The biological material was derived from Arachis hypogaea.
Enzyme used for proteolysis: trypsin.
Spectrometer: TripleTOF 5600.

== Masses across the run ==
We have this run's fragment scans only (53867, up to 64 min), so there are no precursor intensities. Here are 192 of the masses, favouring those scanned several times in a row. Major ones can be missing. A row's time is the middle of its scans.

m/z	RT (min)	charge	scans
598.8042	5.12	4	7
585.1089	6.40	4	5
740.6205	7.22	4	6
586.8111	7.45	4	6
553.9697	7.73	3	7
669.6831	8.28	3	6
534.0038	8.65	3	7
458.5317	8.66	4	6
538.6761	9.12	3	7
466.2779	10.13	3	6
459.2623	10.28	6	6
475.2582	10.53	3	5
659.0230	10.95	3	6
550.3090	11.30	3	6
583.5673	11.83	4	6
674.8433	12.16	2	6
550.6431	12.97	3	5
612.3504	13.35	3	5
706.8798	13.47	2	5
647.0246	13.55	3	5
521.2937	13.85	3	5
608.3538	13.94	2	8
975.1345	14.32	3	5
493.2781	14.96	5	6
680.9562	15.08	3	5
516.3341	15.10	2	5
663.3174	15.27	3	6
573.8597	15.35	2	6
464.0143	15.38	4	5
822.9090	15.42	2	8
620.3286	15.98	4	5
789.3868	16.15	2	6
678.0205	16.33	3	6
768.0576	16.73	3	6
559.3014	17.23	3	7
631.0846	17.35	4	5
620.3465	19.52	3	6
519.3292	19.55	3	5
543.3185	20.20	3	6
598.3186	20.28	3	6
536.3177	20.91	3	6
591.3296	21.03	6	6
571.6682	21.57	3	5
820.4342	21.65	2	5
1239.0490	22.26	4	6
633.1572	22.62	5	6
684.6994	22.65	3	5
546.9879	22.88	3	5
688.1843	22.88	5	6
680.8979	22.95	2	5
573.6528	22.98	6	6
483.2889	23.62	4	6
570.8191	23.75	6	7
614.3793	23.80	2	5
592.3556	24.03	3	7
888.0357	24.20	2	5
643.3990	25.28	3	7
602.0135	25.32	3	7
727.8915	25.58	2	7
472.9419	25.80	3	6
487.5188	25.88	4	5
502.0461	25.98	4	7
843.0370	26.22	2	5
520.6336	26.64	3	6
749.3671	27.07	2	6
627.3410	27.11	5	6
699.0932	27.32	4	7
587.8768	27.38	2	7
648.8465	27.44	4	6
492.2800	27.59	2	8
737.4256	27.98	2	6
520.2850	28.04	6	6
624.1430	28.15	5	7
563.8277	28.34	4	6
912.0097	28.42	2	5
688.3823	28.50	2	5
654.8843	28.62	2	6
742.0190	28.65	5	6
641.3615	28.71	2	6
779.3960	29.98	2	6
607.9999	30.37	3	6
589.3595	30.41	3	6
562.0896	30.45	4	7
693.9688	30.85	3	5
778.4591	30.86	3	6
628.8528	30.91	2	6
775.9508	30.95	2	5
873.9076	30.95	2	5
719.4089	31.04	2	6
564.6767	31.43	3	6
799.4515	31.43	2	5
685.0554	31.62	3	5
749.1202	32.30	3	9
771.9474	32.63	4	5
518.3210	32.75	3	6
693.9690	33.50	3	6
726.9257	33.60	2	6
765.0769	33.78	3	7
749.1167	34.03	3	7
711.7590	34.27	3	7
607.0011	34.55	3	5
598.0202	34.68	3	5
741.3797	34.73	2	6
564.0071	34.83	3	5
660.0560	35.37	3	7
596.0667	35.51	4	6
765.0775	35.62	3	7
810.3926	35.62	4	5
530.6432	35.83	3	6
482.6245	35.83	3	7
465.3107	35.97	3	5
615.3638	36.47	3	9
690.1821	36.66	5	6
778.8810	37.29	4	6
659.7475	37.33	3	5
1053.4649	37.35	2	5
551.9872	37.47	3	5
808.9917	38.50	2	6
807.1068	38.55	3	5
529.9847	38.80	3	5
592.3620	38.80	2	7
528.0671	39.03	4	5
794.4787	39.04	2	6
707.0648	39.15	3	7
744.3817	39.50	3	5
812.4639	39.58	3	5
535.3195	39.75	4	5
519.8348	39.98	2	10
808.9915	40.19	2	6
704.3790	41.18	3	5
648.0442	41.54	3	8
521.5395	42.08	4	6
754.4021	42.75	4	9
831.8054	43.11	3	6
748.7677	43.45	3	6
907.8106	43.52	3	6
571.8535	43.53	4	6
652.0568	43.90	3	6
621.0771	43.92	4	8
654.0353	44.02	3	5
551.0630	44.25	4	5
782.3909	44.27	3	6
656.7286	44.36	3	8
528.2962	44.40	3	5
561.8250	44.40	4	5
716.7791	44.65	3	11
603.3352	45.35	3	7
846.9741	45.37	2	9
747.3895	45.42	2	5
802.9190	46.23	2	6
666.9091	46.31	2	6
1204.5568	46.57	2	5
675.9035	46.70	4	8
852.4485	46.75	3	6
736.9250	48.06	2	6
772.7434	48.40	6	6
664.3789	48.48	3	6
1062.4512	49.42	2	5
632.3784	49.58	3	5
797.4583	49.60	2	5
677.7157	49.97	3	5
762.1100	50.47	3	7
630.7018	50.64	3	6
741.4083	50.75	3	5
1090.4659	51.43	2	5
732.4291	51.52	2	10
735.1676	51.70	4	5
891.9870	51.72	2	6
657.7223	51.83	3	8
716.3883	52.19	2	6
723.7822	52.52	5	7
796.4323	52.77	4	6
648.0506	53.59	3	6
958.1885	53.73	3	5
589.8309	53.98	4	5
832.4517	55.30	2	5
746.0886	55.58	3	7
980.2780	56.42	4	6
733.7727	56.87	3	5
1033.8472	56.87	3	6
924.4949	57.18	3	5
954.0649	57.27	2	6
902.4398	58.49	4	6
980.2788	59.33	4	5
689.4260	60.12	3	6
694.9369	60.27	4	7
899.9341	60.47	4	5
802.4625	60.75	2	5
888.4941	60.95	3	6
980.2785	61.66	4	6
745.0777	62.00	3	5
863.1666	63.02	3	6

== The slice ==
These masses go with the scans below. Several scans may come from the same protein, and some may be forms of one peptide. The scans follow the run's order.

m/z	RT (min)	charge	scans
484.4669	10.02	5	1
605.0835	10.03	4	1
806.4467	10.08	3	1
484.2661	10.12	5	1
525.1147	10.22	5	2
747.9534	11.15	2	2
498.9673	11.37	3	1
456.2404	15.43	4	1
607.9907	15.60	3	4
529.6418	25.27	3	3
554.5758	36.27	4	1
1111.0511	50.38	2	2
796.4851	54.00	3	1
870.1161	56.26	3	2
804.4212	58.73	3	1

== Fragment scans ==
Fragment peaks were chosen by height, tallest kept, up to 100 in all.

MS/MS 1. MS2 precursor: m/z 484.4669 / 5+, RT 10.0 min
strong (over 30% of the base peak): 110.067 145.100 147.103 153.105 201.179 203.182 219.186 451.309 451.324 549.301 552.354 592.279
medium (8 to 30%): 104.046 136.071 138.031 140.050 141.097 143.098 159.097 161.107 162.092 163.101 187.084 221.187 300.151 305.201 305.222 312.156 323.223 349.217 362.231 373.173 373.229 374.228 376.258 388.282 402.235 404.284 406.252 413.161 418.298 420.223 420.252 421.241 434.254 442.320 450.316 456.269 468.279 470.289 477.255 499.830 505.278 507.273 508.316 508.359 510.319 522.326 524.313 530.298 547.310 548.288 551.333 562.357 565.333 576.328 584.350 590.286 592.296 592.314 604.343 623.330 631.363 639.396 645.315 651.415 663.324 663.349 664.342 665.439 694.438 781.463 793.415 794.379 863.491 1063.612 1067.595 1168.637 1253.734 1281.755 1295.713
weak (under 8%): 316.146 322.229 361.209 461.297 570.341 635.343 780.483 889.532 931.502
Labelled peaks:
* 451.324 = y1 +K[+304.2054]
* 442.320 = y2²⁺ +K[+304.2054]
* 499.830 = y3²⁺ +D
* 420.252 = b1 +[+304.2054]-D
* 592.296 = b3 +GD
* 663.324 = b4 +A
* 794.379 = b5 +M
* 645.315 = b4-H2O
* 635.343 = a4
Likeliest peptide: [+304.2054]-DGDAMQVDSPVDK[+304.2054]K[+304.2054] via the M+1 peak
How sure: 0.60
Runners-up: [+304.2054]-DGDAMQ[+0.9840]VDSPVDK[+304.2054]K[+304.2054] 0.20
The extra dalton could be deamidation or an isotope peak.
From: 26S proteasome non-ATPase regulatory subunit 1 homolog (Ahy_B03g062436, A0A444ZUD7), if the peptide is right

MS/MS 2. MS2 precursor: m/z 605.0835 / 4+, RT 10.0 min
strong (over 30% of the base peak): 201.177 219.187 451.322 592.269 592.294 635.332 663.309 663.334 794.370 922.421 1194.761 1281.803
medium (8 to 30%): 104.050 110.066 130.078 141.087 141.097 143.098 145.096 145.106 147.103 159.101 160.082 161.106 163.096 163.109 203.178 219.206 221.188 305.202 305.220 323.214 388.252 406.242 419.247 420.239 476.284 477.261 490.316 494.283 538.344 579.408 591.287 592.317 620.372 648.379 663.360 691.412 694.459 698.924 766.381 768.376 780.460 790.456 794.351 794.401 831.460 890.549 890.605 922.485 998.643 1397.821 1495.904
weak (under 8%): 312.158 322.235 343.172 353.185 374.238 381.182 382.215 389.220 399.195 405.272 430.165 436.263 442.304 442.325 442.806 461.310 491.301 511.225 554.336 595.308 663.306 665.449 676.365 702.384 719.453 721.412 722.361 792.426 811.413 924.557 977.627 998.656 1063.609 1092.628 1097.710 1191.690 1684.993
Labelled peaks:
* 451.322 = y1 +K[+304.2054]
* 998.643 = y3 +DK[+304.2054]
* 1097.710 = y4 +V
* 1194.761 = y5 +P
* 1281.803 = y6 +S
* 698.924 = y7²⁺ +D
* 1495.904 = y8 +V
* 420.239 = b1 +[+304.2054]-D
* 477.261 = b2 +G
* 592.294 = b3 +D
* 663.334 = b4 +A
* 794.370 = b5 +M
* 922.421 = b6 +Q
* 635.332 = a4
* 312.158 = int PVD
Likeliest peptide: [+304.2054]-DGDAMQVDSPVDK[+304.2054]K[+304.2054]
How sure: 0.99
Runners-up: -
From: 26S proteasome non-ATPase regulatory subunit 1 homolog (Ahy_B03g062436, A0A444ZUD7)

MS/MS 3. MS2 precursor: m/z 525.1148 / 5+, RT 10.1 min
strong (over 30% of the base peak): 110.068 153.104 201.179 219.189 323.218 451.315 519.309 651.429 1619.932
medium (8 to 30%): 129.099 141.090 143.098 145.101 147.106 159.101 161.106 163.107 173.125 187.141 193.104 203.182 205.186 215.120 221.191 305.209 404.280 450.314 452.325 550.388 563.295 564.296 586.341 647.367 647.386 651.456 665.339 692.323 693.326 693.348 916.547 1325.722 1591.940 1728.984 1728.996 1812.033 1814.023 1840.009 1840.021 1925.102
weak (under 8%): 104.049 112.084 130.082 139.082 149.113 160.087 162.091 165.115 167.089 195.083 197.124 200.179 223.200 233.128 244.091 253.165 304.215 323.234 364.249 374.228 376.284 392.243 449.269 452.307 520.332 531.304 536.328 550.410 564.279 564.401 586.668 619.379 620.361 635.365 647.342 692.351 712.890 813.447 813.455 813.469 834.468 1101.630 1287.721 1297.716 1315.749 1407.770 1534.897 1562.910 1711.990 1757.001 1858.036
Labelled peaks:
* 451.315 = y1 +K[+304.2054]
* 550.388 = y2 +V
* 651.429 = y3 +T
* 404.280 = b1 +[+304.2054]-V
* 519.309 = b2 +D
* 647.367 = b3 +Q
* 1562.910 = b9
* 1619.932 = b10 +G
* 1757.001 = b11 +H
* 586.341 = b11³⁺
* 1858.036 = b12 +T
* 1840.021 = b12-H2O
* 376.284 = a1
* 619.379 = a3
* 1591.940 = a10
* 1728.984 = a11
Likeliest peptide: [+304.2054]-VDQLK[+304.2054]PGTN[+0.9840]GHTLTVK[+304.2054]
How sure: 0.85
Runners-up: -
From: Single-stranded DNA binding protein Ssb-like OB fold domain-containing protein (Ahy_A03g015201, A0A445DZZ3)

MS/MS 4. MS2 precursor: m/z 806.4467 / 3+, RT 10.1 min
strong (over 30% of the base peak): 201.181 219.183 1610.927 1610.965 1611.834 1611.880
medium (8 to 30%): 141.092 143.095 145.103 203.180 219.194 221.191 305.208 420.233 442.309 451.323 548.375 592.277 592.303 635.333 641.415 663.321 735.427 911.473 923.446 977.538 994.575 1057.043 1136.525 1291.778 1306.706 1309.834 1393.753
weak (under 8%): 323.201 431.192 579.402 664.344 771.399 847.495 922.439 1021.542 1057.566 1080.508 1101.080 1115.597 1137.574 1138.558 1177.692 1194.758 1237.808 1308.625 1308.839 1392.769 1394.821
Same neutral mass as scan 2, in a different charge state and at about the same time. Shared peaks include that scan's b1, b4, b6, y1 and y5.
Labelled peaks:
* 451.323 = y1 +K[+304.2054]
* 442.309 = y2²⁺ +K[+304.2054]
* 1194.758 = y5 +PVD
* 641.415 = y6²⁺ +S
* 420.233 = b1 +[+304.2054]-D
* 592.277 = b3 +GD
* 663.321 = b4 +A
* 922.439 = b6 +MQ
* 1136.525 = b8 +VD
Likeliest peptide: [+304.2054]-DGDAMQVDSPVDK[+304.2054]K[+304.2054]
How sure: 0.90
Runners-up: -
From: 26S proteasome non-ATPase regulatory subunit 1 homolog (Ahy_B03g062436, A0A444ZUD7)

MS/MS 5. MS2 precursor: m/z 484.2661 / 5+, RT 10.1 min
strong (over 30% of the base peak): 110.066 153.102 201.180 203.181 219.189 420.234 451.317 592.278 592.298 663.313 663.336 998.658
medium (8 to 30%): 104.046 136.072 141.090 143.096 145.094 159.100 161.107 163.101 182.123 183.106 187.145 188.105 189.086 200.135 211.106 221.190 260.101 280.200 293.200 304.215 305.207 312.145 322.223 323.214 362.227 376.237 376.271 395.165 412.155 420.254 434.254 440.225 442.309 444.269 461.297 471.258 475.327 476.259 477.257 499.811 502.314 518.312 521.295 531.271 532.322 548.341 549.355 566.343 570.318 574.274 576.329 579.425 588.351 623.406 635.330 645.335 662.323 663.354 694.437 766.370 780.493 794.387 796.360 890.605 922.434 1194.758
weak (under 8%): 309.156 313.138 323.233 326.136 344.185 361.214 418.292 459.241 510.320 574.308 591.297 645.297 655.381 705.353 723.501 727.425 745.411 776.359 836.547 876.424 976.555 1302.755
Same neutral mass as scan 2, in a different charge state and at about the same time. Recurring here: scan 2's b1, b2, b3, b4, b6, y1, y3 and y5.
Labelled peaks:
* 451.317 = y1 +K[+304.2054]
* 442.309 = y2²⁺ +K[+304.2054]
* 998.658 = y3 +D
* 549.355 = y4²⁺ +V
* 1194.758 = y5 +P
* 420.234 = b1 +[+304.2054]-D
* 477.257 = b2 +G
* 592.298 = b3 +D
* 663.336 = b4 +A
* 922.434 = b6 +MQ
* 574.274 = b3-H2O
* 776.359 = b5-H2O
* 635.330 = a4
Likeliest peptide: [+304.2054]-DGDAMQVDSPVDK[+304.2054]K[+304.2054]
How sure: 0.99
Runners-up: -
From: 26S proteasome non-ATPase regulatory subunit 1 homolog (Ahy_B03g062436, A0A444ZUD7)

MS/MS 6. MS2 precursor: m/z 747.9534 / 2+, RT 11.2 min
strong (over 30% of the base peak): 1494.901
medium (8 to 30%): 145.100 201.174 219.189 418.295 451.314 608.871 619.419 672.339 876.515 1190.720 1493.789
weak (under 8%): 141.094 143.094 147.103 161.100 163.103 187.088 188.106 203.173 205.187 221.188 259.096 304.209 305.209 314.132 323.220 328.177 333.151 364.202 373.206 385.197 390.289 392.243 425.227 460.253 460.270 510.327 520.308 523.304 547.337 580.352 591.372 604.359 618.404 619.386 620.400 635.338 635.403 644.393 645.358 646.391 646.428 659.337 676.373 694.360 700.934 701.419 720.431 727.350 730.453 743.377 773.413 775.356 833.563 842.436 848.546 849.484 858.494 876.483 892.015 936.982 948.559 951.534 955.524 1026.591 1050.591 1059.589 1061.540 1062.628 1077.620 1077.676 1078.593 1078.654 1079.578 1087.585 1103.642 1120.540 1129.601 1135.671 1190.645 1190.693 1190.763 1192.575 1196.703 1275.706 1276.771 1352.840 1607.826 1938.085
Labelled peaks:
* 451.314 = y1 +K[+304.2054]
* 619.419 = y3 +PA
* 849.484 = y5 +TE
* 948.559 = y6 +V
* 1077.620 = y7 +E
* 418.295 = b1 +[+304.2054]-I
* 547.337 = b2 +E
* 646.391 = b3 +V
* 876.483 = b5 +TE
* 730.453 = y4-H2O
* 1059.589 = y7-H2O
* 858.494 = b5-H2O
* 955.524 = b6-H2O
* 1026.591 = b7-H2O
* 618.404 = a3
* 305.209 = intact tag
Likeliest peptide: [+304.2054]-IEVTEPAK[+304.2054]
How sure: 0.55
Runners-up: -
From: a variant or close relative of Single-stranded DNA binding protein Ssb-like OB fold domain-containing protein (Ahy_A03g015201, A0A445DZZ3), if the peptide is right

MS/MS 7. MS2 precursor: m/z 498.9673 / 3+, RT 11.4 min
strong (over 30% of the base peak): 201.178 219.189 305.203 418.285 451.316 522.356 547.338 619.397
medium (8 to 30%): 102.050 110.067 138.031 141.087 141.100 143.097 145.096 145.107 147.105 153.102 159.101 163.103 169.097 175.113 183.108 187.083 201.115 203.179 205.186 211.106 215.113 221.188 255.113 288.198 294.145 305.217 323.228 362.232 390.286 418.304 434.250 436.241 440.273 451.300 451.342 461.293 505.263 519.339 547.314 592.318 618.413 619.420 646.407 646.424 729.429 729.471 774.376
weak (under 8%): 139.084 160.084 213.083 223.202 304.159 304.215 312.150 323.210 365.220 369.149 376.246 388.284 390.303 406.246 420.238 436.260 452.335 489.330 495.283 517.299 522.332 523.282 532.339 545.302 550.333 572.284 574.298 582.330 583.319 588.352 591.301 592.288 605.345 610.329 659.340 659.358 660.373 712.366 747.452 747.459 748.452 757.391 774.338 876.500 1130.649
Labelled peaks:
* 451.316 = y1 +K[+304.2054]
* 522.356 = y2 +A
* 619.397 = y3 +P
* 748.452 = y4 +E
* 418.304 = b1 +[+304.2054]-I
* 547.338 = b2 +E
* 646.407 = b3 +V
* 747.452 = b4 +T
* 876.500 = b5 +E
* 390.303 = a1
* 519.339 = a2
* 618.413 = a3
Likeliest peptide: [+304.2054]-IEVTEPAK[+304.2054]
How sure: 0.90
Runners-up: -
From: a variant or close relative of Single-stranded DNA binding protein Ssb-like OB fold domain-containing protein (Ahy_A03g015201, A0A445DZZ3)

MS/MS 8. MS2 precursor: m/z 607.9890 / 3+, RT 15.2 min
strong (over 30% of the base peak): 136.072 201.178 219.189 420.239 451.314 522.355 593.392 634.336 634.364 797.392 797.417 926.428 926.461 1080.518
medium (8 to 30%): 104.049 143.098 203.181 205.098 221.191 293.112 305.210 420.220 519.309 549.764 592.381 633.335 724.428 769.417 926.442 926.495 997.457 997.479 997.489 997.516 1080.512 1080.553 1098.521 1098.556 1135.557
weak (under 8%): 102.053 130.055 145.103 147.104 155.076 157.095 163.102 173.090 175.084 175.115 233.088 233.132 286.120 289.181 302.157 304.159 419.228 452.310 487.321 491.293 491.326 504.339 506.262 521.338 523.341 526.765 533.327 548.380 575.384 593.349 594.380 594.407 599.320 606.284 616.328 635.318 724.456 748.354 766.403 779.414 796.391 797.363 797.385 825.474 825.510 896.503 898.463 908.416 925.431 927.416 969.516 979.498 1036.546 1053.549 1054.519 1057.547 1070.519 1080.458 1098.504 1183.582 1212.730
Labelled peaks:
* 451.314 = y1 +K[+304.2054]
* 522.355 = y2 +A
* 593.392 = y3 +A
* 724.428 = y4 +M
* 825.474 = y5 +T
* 896.503 = y6 +A
* 420.239 = b1 +[+304.2054]-D
* 519.309 = b2 +V
* 634.336 = b3 +D
* 797.392 = b4 +Y
* 926.442 = b5 +E
* 997.479 = b6 +A
* 1098.521 = b7 +T
* 575.384 = y3-H2O
* 616.328 = b3-H2O
* 908.416 = b5-H2O
* 1080.518 = b7-H2O
* 293.112 = int YE
* 102.053 = imm. E
* 305.210 = intact tag
Likeliest peptide: [+304.2054]-DVDYEATMAAK[+304.2054]
How sure: 0.99
Runners-up: -
From: 4-alpha-glucanotransferase (Ahy_B06g083622, A0A444YQ95)

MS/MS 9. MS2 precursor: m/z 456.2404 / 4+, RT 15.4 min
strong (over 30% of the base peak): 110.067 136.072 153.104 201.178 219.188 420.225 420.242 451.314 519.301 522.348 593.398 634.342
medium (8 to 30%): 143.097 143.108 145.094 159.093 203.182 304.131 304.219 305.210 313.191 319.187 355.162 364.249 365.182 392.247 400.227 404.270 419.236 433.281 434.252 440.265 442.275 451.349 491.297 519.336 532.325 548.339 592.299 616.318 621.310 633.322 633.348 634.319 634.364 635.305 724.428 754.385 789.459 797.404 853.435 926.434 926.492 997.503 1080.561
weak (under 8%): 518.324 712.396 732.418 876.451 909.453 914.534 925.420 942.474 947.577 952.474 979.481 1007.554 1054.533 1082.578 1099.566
The same neutral mass as scan 8, in a different charge state and at about the same time. Recurring here: that scan's b2, b3, b4, b5, y1, y2, y3 and y4.
Labelled peaks:
* 451.314 = y1 +K[+304.2054]
* 522.348 = y2 +A
* 593.398 = y3 +A
* 724.428 = y4 +M
* 420.242 = b1 +[+304.2054]-D
* 519.301 = b2 +V
* 634.342 = b3 +D
* 797.404 = b4 +Y
* 926.434 = b5 +E
* 1007.554 = y7-H2O
* 616.318 = b3-H2O
* 979.481 = b6-H2O
* 392.247 = a1
* 304.131 = int ATM
* 305.210 = intact tag
Likeliest peptide: [+304.2054]-DVDYEATMAAK[+304.2054]
How sure: 0.99
Runners-up: -
From: 4-alpha-glucanotransferase (Ahy_B06g083622, A0A444YQ95)

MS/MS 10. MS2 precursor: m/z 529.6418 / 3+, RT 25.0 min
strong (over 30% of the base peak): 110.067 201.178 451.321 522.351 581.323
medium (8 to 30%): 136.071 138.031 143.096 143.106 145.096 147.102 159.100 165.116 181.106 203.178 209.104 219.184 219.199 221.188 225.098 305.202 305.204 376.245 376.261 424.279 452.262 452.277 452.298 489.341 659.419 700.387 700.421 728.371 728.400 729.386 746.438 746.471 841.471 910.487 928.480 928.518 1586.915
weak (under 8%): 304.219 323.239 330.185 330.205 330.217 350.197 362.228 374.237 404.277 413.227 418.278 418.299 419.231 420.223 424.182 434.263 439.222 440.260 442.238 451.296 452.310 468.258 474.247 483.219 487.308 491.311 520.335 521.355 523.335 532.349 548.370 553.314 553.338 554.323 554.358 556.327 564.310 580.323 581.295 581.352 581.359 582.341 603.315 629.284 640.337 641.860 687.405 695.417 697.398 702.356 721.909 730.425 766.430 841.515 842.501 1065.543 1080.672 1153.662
Labelled peaks:
* 451.321 = y1 +K[+304.2054]
* 522.351 = y2 +A
* 659.419 = y3 +H
* 330.205 = y3²⁺
* 746.438 = y4 +S
* 452.277 = b1 +[+304.2054]-F
* 581.323 = b2 +E
* 728.400 = b3 +F
* 841.471 = b4 +L
* 928.518 = b5 +S
* 841.515 = y5-H2O
* 842.501 = y5-NH3
* 910.487 = b5-H2O
* 424.279 = a1
* 553.338 = a2
* 700.387 = a3
* 1586.915 = p
Likeliest peptide: [+304.2054]-FEFLSHAK[+304.2054]
How sure: 0.99
Runners-up: -
From: 26S proteasome non-ATPase regulatory subunit 1 homolog (Ahy_B03g062436, A0A444ZUD7)

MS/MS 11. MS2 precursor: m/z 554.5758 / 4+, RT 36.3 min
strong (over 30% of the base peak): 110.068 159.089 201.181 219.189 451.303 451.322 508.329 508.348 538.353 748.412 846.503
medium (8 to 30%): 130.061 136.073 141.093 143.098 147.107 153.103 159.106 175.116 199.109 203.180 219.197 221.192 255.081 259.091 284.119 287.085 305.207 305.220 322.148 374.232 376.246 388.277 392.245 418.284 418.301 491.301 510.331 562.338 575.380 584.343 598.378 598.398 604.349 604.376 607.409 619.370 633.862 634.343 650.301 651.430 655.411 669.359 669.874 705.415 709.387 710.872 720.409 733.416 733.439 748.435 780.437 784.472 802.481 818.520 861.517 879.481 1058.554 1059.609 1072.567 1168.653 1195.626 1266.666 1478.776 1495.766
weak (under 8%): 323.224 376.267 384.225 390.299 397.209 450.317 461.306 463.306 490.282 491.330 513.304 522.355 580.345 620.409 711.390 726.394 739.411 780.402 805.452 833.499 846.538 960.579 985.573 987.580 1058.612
Labelled peaks:
* 451.322 = y1 +K[+304.2054]
* 508.348 = y2 +G
* 607.409 = y3 +V
* 418.301 = b1 +[+304.2054]-I
* 604.376 = b2 +W
* 733.416 = b3 +E
* 846.503 = b4 +L
* 1195.626 = b7 +PDH
* 1266.666 = b8 +A
* 669.359 = b9²⁺ +A
* 1495.766 = b11 +TG
* 710.872 = b10-H2O²⁺
* 390.299 = a1
* 705.415 = a3
* 159.089 = imm. W
Likeliest peptide: [+304.2054]-IWELPDHAATGLVGK[+304.2054]
How sure: 0.99
Runners-up: -
From: 4-alpha-glucanotransferase (Ahy_B06g083622, A0A444YQ95)

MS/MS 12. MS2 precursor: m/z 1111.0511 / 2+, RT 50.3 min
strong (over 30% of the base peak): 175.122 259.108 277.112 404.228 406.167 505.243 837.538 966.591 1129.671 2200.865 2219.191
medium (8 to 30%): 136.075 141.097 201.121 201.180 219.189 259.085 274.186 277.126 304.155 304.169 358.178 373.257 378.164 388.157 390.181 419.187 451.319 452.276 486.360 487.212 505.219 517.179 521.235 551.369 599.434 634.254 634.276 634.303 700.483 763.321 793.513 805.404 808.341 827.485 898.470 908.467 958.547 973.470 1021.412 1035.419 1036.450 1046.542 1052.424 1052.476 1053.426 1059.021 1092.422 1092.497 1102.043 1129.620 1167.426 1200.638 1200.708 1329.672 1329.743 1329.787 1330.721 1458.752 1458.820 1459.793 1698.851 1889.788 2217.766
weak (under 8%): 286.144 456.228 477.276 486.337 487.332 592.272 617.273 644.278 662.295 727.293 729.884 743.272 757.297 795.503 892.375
Labelled peaks:
* 175.122 = y1 +R
* 274.186 = y2 +V
* 373.257 = y3 +V
* 486.337 = y4 +L
* 599.434 = y5 +L
* 700.483 = y6 +T
* 837.538 = y7 +H
* 966.591 = y8 +E
* 1129.620 = y9 +Y
* 1329.743 = y11 +EA
* 1458.752 = y12 +E
* 729.884 = y12²⁺
* 908.467 = y15²⁺ +VEE
* 1046.542 = y17²⁺ +FE
* 406.167 = b3 +[+42.0106]-SFE
* 505.243 = b4 +V
* 634.276 = b5 +E
* 763.321 = b6 +E
* 892.375 = b7 +E
* 1021.412 = b8 +E
* 1092.422 = b9 +A
* 1698.851 = y14-H2O
* 259.108 = b2-H2O
* 388.157 = b3-H2O
* 487.212 = b4-H2O
* 378.164 = a3
* 1102.043 = p-H2O²⁺
* 517.179 = int EEEE
* 136.075 = imm. Y
Likeliest peptide: [+42.0106]-SFEVEEEEAYEHTLLVVR
How sure: 0.99
Runners-up: -
From: NECAP PHear domain-containing protein (Ahy_A02g009145, A0A445EFZ2)

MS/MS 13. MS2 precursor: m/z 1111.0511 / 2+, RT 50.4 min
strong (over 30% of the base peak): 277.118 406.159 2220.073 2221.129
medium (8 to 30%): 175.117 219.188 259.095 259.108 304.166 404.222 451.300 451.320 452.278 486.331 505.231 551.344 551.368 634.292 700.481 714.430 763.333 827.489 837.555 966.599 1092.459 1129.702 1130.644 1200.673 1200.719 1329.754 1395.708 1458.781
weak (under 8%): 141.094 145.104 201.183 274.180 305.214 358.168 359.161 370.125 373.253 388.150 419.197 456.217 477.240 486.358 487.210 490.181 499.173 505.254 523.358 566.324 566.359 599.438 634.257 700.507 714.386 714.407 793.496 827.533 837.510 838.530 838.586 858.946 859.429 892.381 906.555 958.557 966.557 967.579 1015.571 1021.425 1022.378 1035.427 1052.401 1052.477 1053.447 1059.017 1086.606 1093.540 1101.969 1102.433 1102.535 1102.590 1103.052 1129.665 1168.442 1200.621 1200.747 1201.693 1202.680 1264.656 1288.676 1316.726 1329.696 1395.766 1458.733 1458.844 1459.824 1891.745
Same precursor as scan 12 and at about the same time. Recurring here: that scan's b3, b4, y1, y3, y4, y6 and y12.
Labelled peaks:
* 175.117 = y1 +R
* 373.253 = y3 +VV
* 486.331 = y4 +L
* 700.481 = y6 +TL
* 966.557 = y8 +EH
* 1200.673 = y10 +AY
* 1329.696 = y11 +E
* 1458.781 = y12 +E
* 277.118 = b2 +[+42.0106]-SF
* 406.159 = b3 +E
* 505.231 = b4 +V
* 259.108 = b2-H2O
* 388.150 = b3-H2O
* 487.210 = b4-H2O
* 1102.535 = p-NH3²⁺
Likeliest peptide: [+42.0106]-SFEVEEEEAYEHTLLVVR
How sure: 0.99
Runners-up: -
From: NECAP PHear domain-containing protein (Ahy_A02g009145, A0A445EFZ2)
Likely co-fragmented peptide: [+304.2054]-FVYLMGADDINLDK[+304.2054], charge 2, m/z 1111.60; its peaks: y1 451.320, b2 551.344, b3 714.407, b4 827.489, y5 906.555, y9 1264.656, y10 1395.708

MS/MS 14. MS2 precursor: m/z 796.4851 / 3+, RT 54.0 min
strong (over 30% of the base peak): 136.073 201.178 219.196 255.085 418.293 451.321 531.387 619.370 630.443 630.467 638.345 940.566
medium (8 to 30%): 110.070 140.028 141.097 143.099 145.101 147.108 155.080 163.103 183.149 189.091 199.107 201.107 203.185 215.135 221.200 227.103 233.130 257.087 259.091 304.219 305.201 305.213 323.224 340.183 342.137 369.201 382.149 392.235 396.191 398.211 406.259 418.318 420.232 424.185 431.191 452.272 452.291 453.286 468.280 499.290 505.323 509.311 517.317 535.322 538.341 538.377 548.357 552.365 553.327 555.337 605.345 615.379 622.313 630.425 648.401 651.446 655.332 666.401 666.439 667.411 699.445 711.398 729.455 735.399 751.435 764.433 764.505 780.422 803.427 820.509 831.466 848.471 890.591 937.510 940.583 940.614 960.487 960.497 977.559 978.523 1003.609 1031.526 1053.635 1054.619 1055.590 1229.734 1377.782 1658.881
Labelled peaks:
* 451.321 = y1 +K[+304.2054]
* 538.341 = y2 +S
* 651.446 = y3 +L
* 764.505 = y4 +I
* 619.370 = y9²⁺
* 418.293 = b1 +[+304.2054]-I
* 531.387 = b2 +L
* 630.443 = b3 +V
* 1053.635 = b6 +PYY
* 136.073 = imm. Y
Likeliest peptide: [+304.2054]-ILVPYYPMAGTLILSK[+304.2054]
How sure: 0.99
Runners-up: -
From: Omega-hydroxypalmitate O-feruloyl transferase (Ahy_B08g089022, A0A444XWG1)

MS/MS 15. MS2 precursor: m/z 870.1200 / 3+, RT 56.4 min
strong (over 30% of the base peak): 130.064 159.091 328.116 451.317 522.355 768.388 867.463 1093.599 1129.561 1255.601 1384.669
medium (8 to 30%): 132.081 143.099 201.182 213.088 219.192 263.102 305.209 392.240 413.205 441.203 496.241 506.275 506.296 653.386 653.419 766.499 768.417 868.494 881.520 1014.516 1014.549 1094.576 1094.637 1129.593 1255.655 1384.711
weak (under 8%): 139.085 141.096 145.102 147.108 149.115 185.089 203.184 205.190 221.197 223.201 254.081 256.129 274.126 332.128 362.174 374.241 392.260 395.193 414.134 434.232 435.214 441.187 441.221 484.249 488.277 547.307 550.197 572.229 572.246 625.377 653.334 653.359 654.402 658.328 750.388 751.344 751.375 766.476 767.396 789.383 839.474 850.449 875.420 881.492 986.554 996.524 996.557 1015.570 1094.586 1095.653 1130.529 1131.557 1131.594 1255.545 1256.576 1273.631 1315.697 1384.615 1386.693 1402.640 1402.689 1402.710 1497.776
Labelled peaks:
* 451.317 = y1 +K[+304.2054]
* 522.355 = y2 +A
* 653.386 = y3 +M
* 766.476 = y4 +L
* 881.520 = y5 +D
* 996.524 = y6 +D
* 1093.599 = y7 +P
* 547.307 = y7²⁺
* 392.240 = b1 +[+304.2054]-S
* 506.296 = b2 +N
* 653.359 = b3 +F
* 768.388 = b4 +D
* 867.463 = b5 +V
* 1014.516 = b6 +F
* 1129.561 = b7 +D
* 1402.640 = b9 +WS
* 789.383 = y11-NH3²⁺
* 488.277 = b2-H2O
* 751.344 = b4-NH3
* 1384.669 = b9-H2O
* 213.088 = int PD
* 263.102 = int FD
* 328.116 = int PDD
* 362.174 = int FDV
* 413.205 = int SIPD
* 159.091 = imm. W
Likeliest peptide: [+304.2054]-SNFDVFDWSIPDDLMAK[+304.2054]
How sure: 0.99
Runners-up: -
From: NADP-dependent oxidoreductase domain-containing protein (Ahy_A02g007102, A0A445EBL3)

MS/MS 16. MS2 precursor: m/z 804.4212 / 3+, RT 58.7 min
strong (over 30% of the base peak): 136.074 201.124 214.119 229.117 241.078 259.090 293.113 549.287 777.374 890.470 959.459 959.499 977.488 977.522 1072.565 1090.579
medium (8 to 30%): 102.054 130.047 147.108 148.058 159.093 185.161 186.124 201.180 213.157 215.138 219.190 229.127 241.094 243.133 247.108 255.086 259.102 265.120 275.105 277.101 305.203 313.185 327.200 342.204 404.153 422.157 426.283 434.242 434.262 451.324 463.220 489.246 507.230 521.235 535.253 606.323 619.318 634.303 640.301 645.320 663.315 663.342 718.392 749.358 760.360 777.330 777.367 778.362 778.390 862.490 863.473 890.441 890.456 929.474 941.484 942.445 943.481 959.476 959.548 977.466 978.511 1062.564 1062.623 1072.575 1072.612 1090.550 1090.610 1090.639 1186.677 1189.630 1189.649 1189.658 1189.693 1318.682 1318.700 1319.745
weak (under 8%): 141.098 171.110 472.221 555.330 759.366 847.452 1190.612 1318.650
Labelled peaks:
* 148.058 = y1 +E
* 277.101 = y2 +E
* 434.262 = b1 +[+304.2054]-E
* 549.287 = b2 +D
* 663.315 = b3 +N
* 777.367 = b4 +N
* 890.456 = b5 +L
* 977.488 = b6 +S
* 1090.579 = b7 +L
* 1189.630 = b8 +V
* 1318.682 = b9 +E
* 259.090 = y2-H2O
* 645.320 = b3-H2O
* 759.366 = b4-H2O
* 959.476 = b6-H2O
* 1072.565 = b7-H2O
* 313.185 = int VNV
* 342.204 = int LVE
* 422.157 = int EYE
* 102.054 = imm. E
* 136.074 = imm. Y
Likeliest peptide: [+304.2054]-EDNNLSLVEYELVNVVEE
How sure: 0.99
Runners-up: -
From: Single-stranded DNA binding protein Ssb-like OB fold domain-containing protein (Ahy_A03g015201, A0A445DZZ3)

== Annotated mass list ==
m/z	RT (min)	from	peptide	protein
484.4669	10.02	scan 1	[+304.2054]-DGDAMQVDSPVDK[+304.2054]K[+304.2054] via the M+1 peak (uncertain)	26S proteasome non-ATPase regulatory subunit 1 homolog (A0A444ZUD7), if the peptide is right
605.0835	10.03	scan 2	[+304.2054]-DGDAMQVDSPVDK[+304.2054]K[+304.2054]	26S proteasome non-ATPase regulatory subunit 1 homolog (A0A444ZUD7)
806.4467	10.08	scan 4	[+304.2054]-DGDAMQVDSPVDK[+304.2054]K[+304.2054]	26S proteasome non-ATPase regulatory subunit 1 homolog (A0A444ZUD7)
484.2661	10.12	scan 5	[+304.2054]-DGDAMQVDSPVDK[+304.2054]K[+304.2054]	26S proteasome non-ATPase regulatory subunit 1 homolog (A0A444ZUD7)
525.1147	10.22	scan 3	[+304.2054]-VDQLK[+304.2054]PGTN[+0.9840]GHTLTVK[+304.2054]	Single-stranded DNA binding protein Ssb-like OB fold domain-containing protein (A0A445DZZ3)
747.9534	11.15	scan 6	[+304.2054]-IEVTEPAK[+304.2054] (uncertain)	a variant or close relative of Single-stranded DNA binding protein Ssb-like OB fold domain-containing protein (A0A445DZZ3), if the peptide is right
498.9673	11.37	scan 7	[+304.2054]-IEVTEPAK[+304.2054]	a variant or close relative of Single-stranded DNA binding protein Ssb-like OB fold domain-containing protein (A0A445DZZ3)
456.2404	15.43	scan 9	[+304.2054]-DVDYEATMAAK[+304.2054]	4-alpha-glucanotransferase (A0A444YQ95)
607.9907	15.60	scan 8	[+304.2054]-DVDYEATMAAK[+304.2054]	4-alpha-glucanotransferase (A0A444YQ95)
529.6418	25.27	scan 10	[+304.2054]-FEFLSHAK[+304.2054]	26S proteasome non-ATPase regulatory subunit 1 homolog (A0A444ZUD7)
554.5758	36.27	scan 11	[+304.2054]-IWELPDHAATGLVGK[+304.2054]	4-alpha-glucanotransferase (A0A444YQ95)
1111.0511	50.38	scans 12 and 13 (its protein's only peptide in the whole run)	[+42.0106]-SFEVEEEEAYEHTLLVVR	NECAP PHear domain-containing protein (A0A445EFZ2) (rests on one peptide)
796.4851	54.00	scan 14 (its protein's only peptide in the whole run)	[+304.2054]-ILVPYYPMAGTLILSK[+304.2054]	Omega-hydroxypalmitate O-feruloyl transferase (A0A444XWG1) (rests on one peptide)
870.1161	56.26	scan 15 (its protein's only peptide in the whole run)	[+304.2054]-SNFDVFDWSIPDDLMAK[+304.2054]	NADP-dependent oxidoreductase domain-containing protein (A0A445EBL3) (rests on one peptide)
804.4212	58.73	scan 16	[+304.2054]-EDNNLSLVEYELVNVVEE	Single-stranded DNA binding protein Ssb-like OB fold domain-containing protein (A0A445DZZ3)

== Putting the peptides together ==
- Scans 2, 4, 5 and 10: 2 peptides of 26S proteasome non-ATPase regulatory subunit 1 homolog (Ahy_B03g062436, A0A444ZUD7). These scans cover residues 839-846 and 915-928 of its 1027 residues. Scan 1 may belong here too.
- Scans 3, 7 and 16: 3 peptides of Single-stranded DNA binding protein Ssb-like OB fold domain-containing protein (Ahy_A03g015201, A0A445DZZ3) or of its close relatives. Scan 6 may belong here too.
- Scans 8, 9 and 11: 2 peptides of 4-alpha-glucanotransferase (Ahy_B06g083622, A0A444YQ95). These scans cover residues 349-359 and 550-564 of its 942 residues.